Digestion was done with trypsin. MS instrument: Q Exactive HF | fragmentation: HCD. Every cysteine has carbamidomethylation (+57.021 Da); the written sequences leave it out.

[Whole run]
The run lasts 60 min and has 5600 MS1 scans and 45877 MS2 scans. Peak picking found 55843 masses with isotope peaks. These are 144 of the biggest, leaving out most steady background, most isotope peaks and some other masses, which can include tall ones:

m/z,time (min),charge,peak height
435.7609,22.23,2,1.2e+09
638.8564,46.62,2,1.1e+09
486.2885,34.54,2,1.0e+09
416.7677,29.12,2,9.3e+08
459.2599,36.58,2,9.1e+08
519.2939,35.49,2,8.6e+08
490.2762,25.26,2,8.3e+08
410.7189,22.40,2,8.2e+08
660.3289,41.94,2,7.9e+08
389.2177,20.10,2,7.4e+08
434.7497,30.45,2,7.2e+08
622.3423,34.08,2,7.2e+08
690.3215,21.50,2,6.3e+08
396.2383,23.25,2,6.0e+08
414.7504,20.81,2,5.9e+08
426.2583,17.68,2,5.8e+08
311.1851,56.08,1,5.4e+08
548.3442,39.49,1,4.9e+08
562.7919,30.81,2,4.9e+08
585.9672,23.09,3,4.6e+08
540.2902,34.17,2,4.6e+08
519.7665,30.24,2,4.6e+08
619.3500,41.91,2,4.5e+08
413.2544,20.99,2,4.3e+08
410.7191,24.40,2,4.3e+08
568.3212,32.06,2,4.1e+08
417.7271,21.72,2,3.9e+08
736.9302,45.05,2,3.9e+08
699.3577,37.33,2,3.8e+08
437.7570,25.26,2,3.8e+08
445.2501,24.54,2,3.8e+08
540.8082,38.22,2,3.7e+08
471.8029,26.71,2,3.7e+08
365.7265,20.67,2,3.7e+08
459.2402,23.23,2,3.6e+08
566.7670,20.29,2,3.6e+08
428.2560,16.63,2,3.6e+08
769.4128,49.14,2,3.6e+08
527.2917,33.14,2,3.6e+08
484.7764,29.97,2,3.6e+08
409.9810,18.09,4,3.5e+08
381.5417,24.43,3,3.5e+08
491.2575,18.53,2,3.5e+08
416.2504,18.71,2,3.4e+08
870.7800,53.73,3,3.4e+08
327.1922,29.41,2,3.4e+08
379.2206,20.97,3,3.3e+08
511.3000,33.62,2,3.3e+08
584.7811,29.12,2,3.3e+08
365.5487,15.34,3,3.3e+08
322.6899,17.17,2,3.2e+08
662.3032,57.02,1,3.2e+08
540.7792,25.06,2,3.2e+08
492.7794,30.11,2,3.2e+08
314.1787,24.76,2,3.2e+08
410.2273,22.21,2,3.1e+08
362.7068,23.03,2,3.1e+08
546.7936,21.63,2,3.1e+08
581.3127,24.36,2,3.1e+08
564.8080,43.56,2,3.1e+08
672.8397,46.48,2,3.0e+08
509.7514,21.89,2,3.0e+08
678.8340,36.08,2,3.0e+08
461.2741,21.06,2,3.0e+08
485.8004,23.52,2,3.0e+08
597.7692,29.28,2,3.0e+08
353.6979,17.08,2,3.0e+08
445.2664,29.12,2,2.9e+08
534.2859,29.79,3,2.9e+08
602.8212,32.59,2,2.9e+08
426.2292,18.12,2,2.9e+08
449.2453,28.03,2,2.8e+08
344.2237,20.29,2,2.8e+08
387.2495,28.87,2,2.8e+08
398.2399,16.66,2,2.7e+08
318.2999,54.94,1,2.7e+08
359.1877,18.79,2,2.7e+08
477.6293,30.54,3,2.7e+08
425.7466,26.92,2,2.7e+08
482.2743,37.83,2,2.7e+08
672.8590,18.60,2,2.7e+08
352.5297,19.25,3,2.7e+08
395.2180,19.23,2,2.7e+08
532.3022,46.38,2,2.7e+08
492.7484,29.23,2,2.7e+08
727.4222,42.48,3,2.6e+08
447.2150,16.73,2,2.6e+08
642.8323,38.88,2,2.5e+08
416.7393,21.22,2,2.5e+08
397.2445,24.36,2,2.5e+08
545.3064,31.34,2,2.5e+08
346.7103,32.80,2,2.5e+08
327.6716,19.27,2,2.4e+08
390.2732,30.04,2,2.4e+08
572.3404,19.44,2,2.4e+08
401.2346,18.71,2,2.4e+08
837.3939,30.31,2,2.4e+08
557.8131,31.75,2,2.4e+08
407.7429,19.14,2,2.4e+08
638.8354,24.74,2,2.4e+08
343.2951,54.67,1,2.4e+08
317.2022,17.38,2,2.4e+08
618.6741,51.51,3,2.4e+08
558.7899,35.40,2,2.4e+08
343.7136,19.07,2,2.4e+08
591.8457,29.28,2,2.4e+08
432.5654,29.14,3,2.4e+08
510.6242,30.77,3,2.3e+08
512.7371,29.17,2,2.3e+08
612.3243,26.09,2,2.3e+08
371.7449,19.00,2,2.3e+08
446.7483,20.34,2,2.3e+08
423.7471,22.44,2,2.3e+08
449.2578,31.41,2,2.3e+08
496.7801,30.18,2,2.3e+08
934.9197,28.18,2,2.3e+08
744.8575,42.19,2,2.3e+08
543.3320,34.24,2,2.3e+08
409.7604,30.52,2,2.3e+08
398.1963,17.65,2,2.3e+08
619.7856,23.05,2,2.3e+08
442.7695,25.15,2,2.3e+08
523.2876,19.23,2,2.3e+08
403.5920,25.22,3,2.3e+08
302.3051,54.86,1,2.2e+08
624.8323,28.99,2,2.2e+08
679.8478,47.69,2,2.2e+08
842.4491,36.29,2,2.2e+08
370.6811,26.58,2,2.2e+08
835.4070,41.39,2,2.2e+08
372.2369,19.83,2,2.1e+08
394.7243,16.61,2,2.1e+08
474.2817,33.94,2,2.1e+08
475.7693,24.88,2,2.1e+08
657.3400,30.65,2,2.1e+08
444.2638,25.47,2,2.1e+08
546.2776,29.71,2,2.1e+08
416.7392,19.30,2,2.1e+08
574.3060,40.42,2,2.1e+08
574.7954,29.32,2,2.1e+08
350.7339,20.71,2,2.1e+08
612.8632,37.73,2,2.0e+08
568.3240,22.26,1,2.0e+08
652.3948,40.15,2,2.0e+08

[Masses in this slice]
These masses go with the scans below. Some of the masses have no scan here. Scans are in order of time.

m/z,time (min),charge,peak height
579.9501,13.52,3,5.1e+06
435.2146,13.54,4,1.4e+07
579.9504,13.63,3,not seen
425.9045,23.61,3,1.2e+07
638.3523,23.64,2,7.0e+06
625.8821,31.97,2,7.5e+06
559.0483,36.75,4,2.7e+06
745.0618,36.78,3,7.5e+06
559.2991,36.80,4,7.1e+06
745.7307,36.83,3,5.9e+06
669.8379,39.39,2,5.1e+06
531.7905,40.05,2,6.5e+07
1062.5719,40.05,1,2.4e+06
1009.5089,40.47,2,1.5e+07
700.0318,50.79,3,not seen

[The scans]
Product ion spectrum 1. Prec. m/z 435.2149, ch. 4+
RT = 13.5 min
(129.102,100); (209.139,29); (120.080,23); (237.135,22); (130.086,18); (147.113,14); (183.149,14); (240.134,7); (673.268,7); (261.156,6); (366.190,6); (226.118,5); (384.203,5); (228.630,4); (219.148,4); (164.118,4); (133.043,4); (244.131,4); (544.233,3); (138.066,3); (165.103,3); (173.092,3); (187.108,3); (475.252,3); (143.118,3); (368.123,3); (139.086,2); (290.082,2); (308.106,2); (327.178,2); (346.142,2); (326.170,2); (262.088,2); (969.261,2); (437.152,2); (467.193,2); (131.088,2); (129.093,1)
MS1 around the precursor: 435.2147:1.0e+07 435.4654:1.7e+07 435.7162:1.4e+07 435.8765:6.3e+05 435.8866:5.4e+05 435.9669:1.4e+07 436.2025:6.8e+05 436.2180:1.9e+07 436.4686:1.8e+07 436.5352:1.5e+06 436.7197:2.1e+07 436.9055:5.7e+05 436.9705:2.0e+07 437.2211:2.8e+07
Likeliest peptide: HVFCEKPIDHDVNK, probability 99%
Fragment assignments: 120.080 -> Imm-F, 129.102 -> y1-H2O+, 130.086 -> y1-NH3+, 131.088 -> y1-NH3+ M+1, 133.043 -> Imm-C(cam), 147.113 -> y1+, 209.139 -> a2+, 237.135 -> b2+, 244.131 -> y2-NH3+, 261.156 -> y2+, 262.088 -> int CE-CO, 290.082 -> int CE, 308.106 -> int FC, 326.170 -> int PID, 366.190 -> b3-H2O+, 368.123 -> int DHD, 384.203 -> b3+, 437.152 -> int FCE, 475.252 -> y4+, 544.233 -> b4+

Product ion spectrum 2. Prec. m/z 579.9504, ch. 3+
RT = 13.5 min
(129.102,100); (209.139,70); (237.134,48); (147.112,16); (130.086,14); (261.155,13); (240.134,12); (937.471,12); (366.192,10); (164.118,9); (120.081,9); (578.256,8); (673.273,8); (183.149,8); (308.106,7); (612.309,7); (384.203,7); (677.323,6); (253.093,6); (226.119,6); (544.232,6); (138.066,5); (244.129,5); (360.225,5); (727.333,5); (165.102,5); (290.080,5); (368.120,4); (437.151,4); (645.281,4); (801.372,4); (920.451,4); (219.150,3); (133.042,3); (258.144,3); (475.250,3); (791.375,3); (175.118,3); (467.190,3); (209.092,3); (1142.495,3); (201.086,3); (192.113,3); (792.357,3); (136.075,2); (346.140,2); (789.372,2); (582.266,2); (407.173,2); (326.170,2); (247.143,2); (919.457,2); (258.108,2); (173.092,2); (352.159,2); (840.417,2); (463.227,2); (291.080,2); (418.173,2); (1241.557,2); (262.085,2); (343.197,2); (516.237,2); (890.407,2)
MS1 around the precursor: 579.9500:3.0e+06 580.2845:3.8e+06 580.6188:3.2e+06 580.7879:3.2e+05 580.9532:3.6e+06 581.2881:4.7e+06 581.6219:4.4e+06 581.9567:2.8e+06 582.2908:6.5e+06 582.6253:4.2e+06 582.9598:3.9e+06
Same neutral mass as scan 1, in a different charge state and at about the same time. The peaks in common include scan 1's b2+, b3+, b4+, y1+, y2+ and y4+.
Likeliest peptide: HVFCEKPIDHDVNK, probability 99%
Fragment assignments: 120.081 -> Imm-F, 129.102 -> y1-H2O+, 130.086 -> y1-NH3+, 133.042 -> Imm-C(cam), 147.112 -> y1+, 209.139 -> a2+, 219.150 -> int VF-CO, 237.134 -> b2+, 240.134 -> int EK-H2O, 244.129 -> y2-NH3+, 247.143 -> int VF, 253.093 -> int DH, 258.144 -> int EK, 261.155 -> y2+, 262.085 -> int CE-CO, 290.080 -> int CE, 308.106 -> int FC, 326.170 -> int PID, 343.197 -> y3-NH3+, 352.159 -> int HDV, 360.225 -> y3+, 366.192 -> b3-H2O+, 368.120 -> int DHD, 384.203 -> b3+, 407.173 -> int VFC, 418.173 -> int CEK, 437.151 -> int FCE, 463.227 -> int PIDH, 467.190 -> int DHDV, 475.250 -> y4+, 516.237 -> a4+, 544.232 -> b4+, 578.256 -> int PIDHD, 612.309 -> y5+, 645.281 -> a5+, 673.273 -> b5+, 677.323 -> int PIDHDV, 727.333 -> y6+, 801.372 -> b6+, 840.417 -> y7+, 919.457 -> y8-H2O+, 920.451 -> y8-NH3+, 937.471 -> y8+

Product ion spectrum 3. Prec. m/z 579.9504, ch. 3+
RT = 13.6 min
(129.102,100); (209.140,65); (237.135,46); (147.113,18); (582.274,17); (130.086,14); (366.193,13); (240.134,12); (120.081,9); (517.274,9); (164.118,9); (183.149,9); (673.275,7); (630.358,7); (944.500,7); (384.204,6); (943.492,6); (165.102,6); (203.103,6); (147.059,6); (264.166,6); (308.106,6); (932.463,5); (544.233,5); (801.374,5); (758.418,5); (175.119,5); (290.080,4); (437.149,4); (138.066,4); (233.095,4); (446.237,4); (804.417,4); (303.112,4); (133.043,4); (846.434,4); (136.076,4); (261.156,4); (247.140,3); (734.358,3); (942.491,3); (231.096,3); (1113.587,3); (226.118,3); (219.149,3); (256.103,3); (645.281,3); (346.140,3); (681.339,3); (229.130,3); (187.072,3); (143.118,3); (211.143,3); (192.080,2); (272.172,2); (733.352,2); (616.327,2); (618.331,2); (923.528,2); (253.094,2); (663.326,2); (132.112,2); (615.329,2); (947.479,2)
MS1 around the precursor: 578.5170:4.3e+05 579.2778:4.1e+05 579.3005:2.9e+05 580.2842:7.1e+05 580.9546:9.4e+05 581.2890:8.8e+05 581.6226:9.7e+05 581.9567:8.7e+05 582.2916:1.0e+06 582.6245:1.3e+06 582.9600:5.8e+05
The same precursor as scan 2 and at about the same time. The peaks in common include scan 2's b2+, b3+, b4+, b5+, b6+, y1+ and y2+.
Likeliest peptide: HVFCEKPIDHDVNK, probability 99%
Fragment assignments: 120.081 -> Imm-F, 129.102 -> y1-H2O+, 130.086 -> y1-NH3+, 133.043 -> Imm-C(cam), 147.113 -> y1+, 209.140 -> a2+, 237.135 -> b2+, 261.156 -> y2+, 366.193 -> b3-H2O+, 384.204 -> b3+, 437.149 -> int FCE, 544.233 -> b4+, 645.281 -> a5+, 673.275 -> b5+, 801.374 -> b6+

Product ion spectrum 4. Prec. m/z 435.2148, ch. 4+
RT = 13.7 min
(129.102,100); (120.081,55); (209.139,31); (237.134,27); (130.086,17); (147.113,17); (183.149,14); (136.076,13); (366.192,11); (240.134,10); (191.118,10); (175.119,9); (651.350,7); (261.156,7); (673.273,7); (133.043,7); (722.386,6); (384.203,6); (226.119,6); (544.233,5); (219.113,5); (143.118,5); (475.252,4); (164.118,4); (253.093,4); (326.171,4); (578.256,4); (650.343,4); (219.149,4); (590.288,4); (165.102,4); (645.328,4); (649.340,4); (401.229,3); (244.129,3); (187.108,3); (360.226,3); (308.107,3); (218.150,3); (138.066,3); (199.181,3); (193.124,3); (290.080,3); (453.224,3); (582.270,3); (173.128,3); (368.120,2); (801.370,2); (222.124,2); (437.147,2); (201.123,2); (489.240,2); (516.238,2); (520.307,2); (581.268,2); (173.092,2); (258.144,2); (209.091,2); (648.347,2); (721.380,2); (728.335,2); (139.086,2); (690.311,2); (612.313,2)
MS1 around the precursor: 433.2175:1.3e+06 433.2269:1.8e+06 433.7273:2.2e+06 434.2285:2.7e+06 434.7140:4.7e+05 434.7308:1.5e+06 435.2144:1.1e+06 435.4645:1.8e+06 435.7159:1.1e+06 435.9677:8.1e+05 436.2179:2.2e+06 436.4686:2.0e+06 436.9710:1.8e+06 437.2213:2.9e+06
The same precursor as scan 1 and at about the same time. Recurring here: scan 1's b2+, b3+, b4+, y1+, y2+ and y4+.
Likeliest peptide: HVFCEKPIDHDVNK, probability 99%
Fragment assignments: 120.081 -> Imm-F, 129.102 -> y1-H2O+, 130.086 -> y1-NH3+, 133.043 -> Imm-C(cam), 147.113 -> y1+, 209.139 -> a2+, 237.134 -> b2+, 240.134 -> int EK-H2O, 244.129 -> y2-NH3+, 253.093 -> int DH, 258.144 -> int EK, 261.156 -> y2+, 290.080 -> int CE, 308.107 -> int FC, 326.171 -> int PID, 360.226 -> y3+, 366.192 -> b3-H2O+, 368.120 -> int DHD, 384.203 -> b3+, 437.147 -> int FCE, 475.252 -> y4+, 516.238 -> a4+, 544.233 -> b4+, 578.256 -> int PIDHD, 612.313 -> y5+, 673.273 -> b5+, 801.370 -> b6+

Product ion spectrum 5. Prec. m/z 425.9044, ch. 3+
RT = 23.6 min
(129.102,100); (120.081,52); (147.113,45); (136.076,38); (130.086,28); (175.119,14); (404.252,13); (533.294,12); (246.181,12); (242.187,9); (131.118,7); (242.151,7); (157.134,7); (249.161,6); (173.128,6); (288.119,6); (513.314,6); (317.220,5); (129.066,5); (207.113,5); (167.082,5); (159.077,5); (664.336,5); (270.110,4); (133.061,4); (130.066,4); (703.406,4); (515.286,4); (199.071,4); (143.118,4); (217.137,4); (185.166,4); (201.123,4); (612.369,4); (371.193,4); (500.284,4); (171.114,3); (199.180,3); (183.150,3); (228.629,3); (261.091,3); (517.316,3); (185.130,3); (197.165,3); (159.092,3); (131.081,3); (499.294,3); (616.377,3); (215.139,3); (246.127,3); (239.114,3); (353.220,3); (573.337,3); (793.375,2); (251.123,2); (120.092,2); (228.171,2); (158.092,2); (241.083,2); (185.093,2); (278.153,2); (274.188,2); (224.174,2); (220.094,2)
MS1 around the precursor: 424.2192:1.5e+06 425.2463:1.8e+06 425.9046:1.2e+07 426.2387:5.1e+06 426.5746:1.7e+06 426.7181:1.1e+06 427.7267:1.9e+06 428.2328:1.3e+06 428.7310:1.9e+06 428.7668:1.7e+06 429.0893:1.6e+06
Likeliest peptide: LKLQEMESAVK, probability 99%
Fragment assignments: 129.102 -> y1-H2O+, 130.086 -> y1-NH3+, 147.113 -> y1+, 224.174 -> b2-H2O+, 228.171 -> y2-H2O+, 242.187 -> b2+, 246.181 -> y2+, 270.110 -> int ESA-H2O, 288.119 -> int ESA, 317.220 -> y3+, 371.193 -> int LQE, 404.252 -> y4+, 515.286 -> y5-H2O+, 533.294 -> y5+, 612.369 -> b5+, 664.336 -> y6+, 793.375 -> y7+

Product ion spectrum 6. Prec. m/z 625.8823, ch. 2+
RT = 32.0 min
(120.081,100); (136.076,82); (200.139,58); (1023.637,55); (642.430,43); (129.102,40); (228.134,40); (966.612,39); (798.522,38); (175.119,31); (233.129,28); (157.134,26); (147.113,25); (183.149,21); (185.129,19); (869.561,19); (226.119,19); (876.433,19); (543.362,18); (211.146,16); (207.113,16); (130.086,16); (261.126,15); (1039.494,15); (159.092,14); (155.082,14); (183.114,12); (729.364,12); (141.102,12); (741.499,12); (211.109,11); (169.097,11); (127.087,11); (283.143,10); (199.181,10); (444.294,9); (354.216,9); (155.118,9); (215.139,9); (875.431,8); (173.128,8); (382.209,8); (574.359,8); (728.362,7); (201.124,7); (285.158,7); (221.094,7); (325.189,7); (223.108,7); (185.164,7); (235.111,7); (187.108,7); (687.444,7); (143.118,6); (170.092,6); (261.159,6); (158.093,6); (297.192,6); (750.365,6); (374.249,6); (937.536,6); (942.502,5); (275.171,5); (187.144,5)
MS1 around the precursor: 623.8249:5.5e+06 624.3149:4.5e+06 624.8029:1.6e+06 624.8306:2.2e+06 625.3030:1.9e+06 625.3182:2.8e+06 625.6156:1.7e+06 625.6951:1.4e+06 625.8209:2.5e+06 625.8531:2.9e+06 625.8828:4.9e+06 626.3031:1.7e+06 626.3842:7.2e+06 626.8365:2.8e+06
Likeliest peptide: NLGPAGVVVVVAR, probability 99%
Fragment assignments: 158.093 -> y1-NH3+, 175.119 -> y1+, 200.139 -> a2+, 211.109 -> b2-NH3+, 226.119 -> int GPA, 228.134 -> b2+, 283.143 -> int GPAG, 285.158 -> b3+, 325.189 -> int PAGV, 354.216 -> a4+, 382.209 -> b4+, 444.294 -> y4+, 543.362 -> y5+, 642.430 -> y6+, 741.499 -> y7+, 798.522 -> y8+, 869.561 -> y9+, 966.612 -> y10+, 1023.637 -> y11+

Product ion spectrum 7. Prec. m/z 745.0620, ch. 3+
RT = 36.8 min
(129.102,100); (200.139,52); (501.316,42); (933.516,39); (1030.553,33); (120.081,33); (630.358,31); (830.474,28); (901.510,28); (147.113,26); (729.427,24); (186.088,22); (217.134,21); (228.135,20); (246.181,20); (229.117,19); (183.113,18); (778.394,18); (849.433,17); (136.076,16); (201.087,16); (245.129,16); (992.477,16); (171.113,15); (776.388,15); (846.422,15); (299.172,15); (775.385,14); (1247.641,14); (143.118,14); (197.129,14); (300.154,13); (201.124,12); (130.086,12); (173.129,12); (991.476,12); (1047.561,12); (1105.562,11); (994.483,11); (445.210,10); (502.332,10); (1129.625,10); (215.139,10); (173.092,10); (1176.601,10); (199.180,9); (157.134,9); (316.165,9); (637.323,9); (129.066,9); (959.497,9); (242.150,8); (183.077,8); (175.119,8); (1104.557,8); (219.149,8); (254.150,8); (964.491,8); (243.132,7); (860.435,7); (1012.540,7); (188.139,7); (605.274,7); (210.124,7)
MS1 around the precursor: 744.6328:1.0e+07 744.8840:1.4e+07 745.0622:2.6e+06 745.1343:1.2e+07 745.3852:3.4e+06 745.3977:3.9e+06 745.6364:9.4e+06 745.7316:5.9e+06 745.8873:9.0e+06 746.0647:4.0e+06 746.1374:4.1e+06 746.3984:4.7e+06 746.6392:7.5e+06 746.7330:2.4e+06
Likeliest peptide: AKFDELTADLVEATVEPTRK, probability 99%
Fragment assignments: 120.081 -> Imm-F, 129.102 -> y1-H2O+, 130.086 -> y1-NH3+, 147.113 -> y1+, 183.113 -> b2-NH3+, 200.139 -> b2+, 300.154 -> int ADL, 445.210 -> b4-NH3+, 501.316 -> y4+, 630.358 -> y5+, 729.427 -> y6+, 830.474 -> y7+, 901.510 -> y8+, 991.476 -> b9+, 1012.540 -> y9-H2O+, 1030.553 -> y9+, 1104.557 -> b10+, 1129.625 -> y10+

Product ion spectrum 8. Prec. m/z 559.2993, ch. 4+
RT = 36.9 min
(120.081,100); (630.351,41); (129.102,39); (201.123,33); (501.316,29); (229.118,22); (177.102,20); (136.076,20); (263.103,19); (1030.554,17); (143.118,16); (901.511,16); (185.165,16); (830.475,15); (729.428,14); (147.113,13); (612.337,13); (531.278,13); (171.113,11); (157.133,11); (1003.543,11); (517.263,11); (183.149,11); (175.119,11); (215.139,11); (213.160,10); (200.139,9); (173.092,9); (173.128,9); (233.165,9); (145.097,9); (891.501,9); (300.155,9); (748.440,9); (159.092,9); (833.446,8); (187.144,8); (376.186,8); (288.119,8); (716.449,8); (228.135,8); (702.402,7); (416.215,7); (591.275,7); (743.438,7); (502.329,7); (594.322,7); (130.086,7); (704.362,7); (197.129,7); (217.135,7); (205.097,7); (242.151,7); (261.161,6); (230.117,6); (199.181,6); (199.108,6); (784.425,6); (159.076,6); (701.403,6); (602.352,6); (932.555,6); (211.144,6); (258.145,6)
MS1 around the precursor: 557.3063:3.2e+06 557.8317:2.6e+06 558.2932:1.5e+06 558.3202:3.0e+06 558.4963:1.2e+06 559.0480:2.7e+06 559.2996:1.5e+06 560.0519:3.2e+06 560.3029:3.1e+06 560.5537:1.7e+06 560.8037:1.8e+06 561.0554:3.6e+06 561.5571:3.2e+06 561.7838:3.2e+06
Likeliest peptide: AKFDELTADLVEATVEPTRK via the M+1 peak, probability 99%
Fragment assignments: 120.081 -> Imm-F, 129.102 -> y1-H2O+, 130.086 -> y1-NH3+, 147.113 -> y1+, 200.139 -> b2+, 288.119 -> int TAD, 300.155 -> int ADL, 501.316 -> y4+, 591.275 -> b5+, 630.351 -> y5+, 704.362 -> b6+, 729.428 -> y6+, 830.475 -> y7+, 901.511 -> y8+, 1030.554 -> y9+

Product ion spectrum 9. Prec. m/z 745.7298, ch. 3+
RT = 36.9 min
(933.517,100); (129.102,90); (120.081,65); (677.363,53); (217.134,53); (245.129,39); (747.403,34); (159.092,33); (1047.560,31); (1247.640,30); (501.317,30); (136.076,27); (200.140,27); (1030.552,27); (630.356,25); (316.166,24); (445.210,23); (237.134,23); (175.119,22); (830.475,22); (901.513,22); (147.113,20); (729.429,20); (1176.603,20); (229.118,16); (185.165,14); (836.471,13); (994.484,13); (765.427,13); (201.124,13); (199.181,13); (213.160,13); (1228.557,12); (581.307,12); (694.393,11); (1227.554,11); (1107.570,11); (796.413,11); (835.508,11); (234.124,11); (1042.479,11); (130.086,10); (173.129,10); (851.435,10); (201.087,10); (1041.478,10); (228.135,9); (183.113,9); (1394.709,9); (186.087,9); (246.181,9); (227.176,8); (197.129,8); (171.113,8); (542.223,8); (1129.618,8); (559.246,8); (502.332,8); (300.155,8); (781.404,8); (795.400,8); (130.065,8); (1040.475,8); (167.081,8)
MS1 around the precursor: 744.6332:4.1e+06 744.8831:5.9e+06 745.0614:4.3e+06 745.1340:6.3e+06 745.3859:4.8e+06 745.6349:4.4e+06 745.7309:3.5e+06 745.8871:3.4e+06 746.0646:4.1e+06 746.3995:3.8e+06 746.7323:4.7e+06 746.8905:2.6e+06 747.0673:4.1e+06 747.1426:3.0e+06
Likeliest peptide: AKFDELTADLVEATVEPTRK via the M+2 peak, probability 99%
Fragment assignments: 120.081 -> Imm-F, 129.102 -> y1-H2O+, 130.086 -> y1-NH3+, 147.113 -> y1+, 183.113 -> b2-NH3+, 200.140 -> b2+, 300.155 -> int ADL, 445.210 -> b4-NH3+, 501.317 -> y4+, 630.356 -> y5+, 729.429 -> y6+, 830.475 -> y7+, 901.513 -> y8+, 1030.552 -> y9+, 1129.618 -> y10+

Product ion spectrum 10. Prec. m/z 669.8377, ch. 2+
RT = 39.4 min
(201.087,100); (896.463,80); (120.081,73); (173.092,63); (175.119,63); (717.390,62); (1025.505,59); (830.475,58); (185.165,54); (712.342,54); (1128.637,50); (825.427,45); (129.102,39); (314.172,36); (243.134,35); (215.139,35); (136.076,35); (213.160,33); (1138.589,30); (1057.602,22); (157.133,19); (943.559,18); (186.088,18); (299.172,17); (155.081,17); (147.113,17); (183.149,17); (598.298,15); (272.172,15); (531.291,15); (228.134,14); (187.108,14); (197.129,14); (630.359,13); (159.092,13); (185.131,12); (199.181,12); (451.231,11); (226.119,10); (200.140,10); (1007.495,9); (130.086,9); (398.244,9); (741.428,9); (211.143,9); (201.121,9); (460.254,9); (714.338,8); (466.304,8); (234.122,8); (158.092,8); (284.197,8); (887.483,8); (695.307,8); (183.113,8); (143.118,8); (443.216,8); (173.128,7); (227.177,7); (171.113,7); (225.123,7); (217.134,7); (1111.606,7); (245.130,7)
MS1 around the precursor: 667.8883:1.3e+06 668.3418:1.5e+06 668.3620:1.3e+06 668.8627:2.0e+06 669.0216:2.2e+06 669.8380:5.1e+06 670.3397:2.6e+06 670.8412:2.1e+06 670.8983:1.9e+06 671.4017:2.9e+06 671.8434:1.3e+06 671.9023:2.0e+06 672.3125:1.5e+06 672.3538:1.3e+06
Likeliest peptide: AELEAINFFER, probability 99%
Fragment assignments: 120.081 -> Imm-F, 157.133 -> int AI-CO, 158.092 -> y1-NH3+, 173.092 -> a2+, 175.119 -> y1+, 185.131 -> int AI, 200.140 -> int IN-CO, 201.087 -> b2+, 215.139 -> int EL-CO, 225.123 -> int EL-H2O, 228.134 -> int IN, 243.134 -> int EL, 299.172 -> int AIN, 314.172 -> b3+, 443.216 -> b4+, 451.231 -> y3+, 598.298 -> y4+, 712.342 -> y5+, 825.427 -> y6+, 896.463 -> y7+, 1007.495 -> y8-H2O+, 1025.505 -> y8+, 1138.589 -> y9+

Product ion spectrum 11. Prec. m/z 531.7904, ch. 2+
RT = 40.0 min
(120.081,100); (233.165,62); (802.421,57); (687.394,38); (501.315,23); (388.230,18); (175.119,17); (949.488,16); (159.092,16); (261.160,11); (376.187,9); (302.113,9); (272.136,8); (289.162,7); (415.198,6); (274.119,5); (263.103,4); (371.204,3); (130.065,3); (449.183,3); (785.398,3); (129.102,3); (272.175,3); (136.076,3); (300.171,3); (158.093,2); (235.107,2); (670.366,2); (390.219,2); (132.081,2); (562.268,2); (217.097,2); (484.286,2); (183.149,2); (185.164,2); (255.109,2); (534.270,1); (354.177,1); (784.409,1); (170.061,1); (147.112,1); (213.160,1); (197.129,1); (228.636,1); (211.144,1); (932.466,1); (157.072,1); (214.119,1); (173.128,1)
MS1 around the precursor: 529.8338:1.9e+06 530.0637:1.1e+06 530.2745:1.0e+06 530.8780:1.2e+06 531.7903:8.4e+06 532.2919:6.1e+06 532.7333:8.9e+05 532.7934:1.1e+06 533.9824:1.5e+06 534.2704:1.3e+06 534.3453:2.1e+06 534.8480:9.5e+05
Likeliest peptide: LFDWLVNR, probability 99%
Fragment assignments: 120.081 -> Imm-F, 158.093 -> y1-NH3+, 159.092 -> Imm-W, 175.119 -> y1+, 185.164 -> int LV-CO, 213.160 -> int LV, 214.119 -> int VN, 233.165 -> a2+, 235.107 -> int FD-CO, 261.160 -> b2+, 263.103 -> int FD, 272.136 -> y2-NH3+, 272.175 -> int WL-CO, 274.119 -> int DW-CO, 289.162 -> y2+, 300.171 -> int WL, 302.113 -> int DW, 371.204 -> y3-NH3+, 376.187 -> b3+, 388.230 -> y3+, 415.198 -> int DWL, 449.183 -> int FDW, 484.286 -> y4-NH3+, 501.315 -> y4+, 534.270 -> a4+, 562.268 -> b4+, 670.366 -> y5-NH3+, 687.394 -> y5+, 784.409 -> y6-H2O+, 785.398 -> y6-NH3+, 802.421 -> y6+, 932.466 -> y7-NH3+, 949.488 -> y7+

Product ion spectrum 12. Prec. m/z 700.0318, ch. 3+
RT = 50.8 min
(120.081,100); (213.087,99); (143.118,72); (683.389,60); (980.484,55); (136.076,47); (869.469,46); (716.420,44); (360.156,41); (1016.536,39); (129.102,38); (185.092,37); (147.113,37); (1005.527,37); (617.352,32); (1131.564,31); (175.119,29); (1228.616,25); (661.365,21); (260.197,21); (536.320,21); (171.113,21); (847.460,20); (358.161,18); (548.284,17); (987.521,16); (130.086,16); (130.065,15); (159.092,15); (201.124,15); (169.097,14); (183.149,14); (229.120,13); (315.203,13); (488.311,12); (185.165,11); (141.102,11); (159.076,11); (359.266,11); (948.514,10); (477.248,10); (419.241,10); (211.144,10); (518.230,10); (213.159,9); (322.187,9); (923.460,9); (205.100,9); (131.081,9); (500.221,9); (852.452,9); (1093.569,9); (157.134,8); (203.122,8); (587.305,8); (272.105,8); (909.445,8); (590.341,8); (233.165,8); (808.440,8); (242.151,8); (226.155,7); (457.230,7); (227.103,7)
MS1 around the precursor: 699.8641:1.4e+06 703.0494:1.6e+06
Likeliest peptide: APLHEIFDGIGTMVEEVLK, probability 99%
Fragment assignments: 120.081 -> Imm-F, 129.102 -> y1-H2O+, 130.086 -> y1-NH3+, 141.102 -> a2+, 147.113 -> y1+, 169.097 -> b2+, 260.197 -> y2+, 358.161 -> int VEE, 359.266 -> y3+, 360.156 -> int MVE, 419.241 -> b4+, 457.230 -> int VEEV, 477.248 -> int PLHE, 488.311 -> y4+, 548.284 -> b5+, 617.352 -> y5+, 661.365 -> b6+, 716.420 -> y6+, 808.440 -> b7+, 847.460 -> y7+, 923.460 -> b8+, 948.514 -> y8+, 980.484 -> b9+, 987.521 -> y9-H2O+, 1005.527 -> y9+, 1093.569 -> b10+

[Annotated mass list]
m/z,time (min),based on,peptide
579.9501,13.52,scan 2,HVFCEKPIDHDVNK
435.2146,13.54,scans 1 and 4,HVFCEKPIDHDVNK
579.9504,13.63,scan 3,HVFCEKPIDHDVNK
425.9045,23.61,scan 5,LKLQEMESAVK
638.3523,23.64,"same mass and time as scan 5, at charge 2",LKLQEMESAVK
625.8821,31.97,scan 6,NLGPAGVVVVVAR
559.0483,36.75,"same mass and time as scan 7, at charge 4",AKFDELTADLVEATVEPTRK
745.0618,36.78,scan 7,AKFDELTADLVEATVEPTRK
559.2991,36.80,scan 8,AKFDELTADLVEATVEPTRK via the M+1 peak
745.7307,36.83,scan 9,AKFDELTADLVEATVEPTRK via the M+2 peak
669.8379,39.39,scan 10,AELEAINFFER
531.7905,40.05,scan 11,LFDWLVNR
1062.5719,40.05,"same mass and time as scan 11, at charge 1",LFDWLVNR
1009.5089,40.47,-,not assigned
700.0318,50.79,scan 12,APLHEIFDGIGTMVEEVLK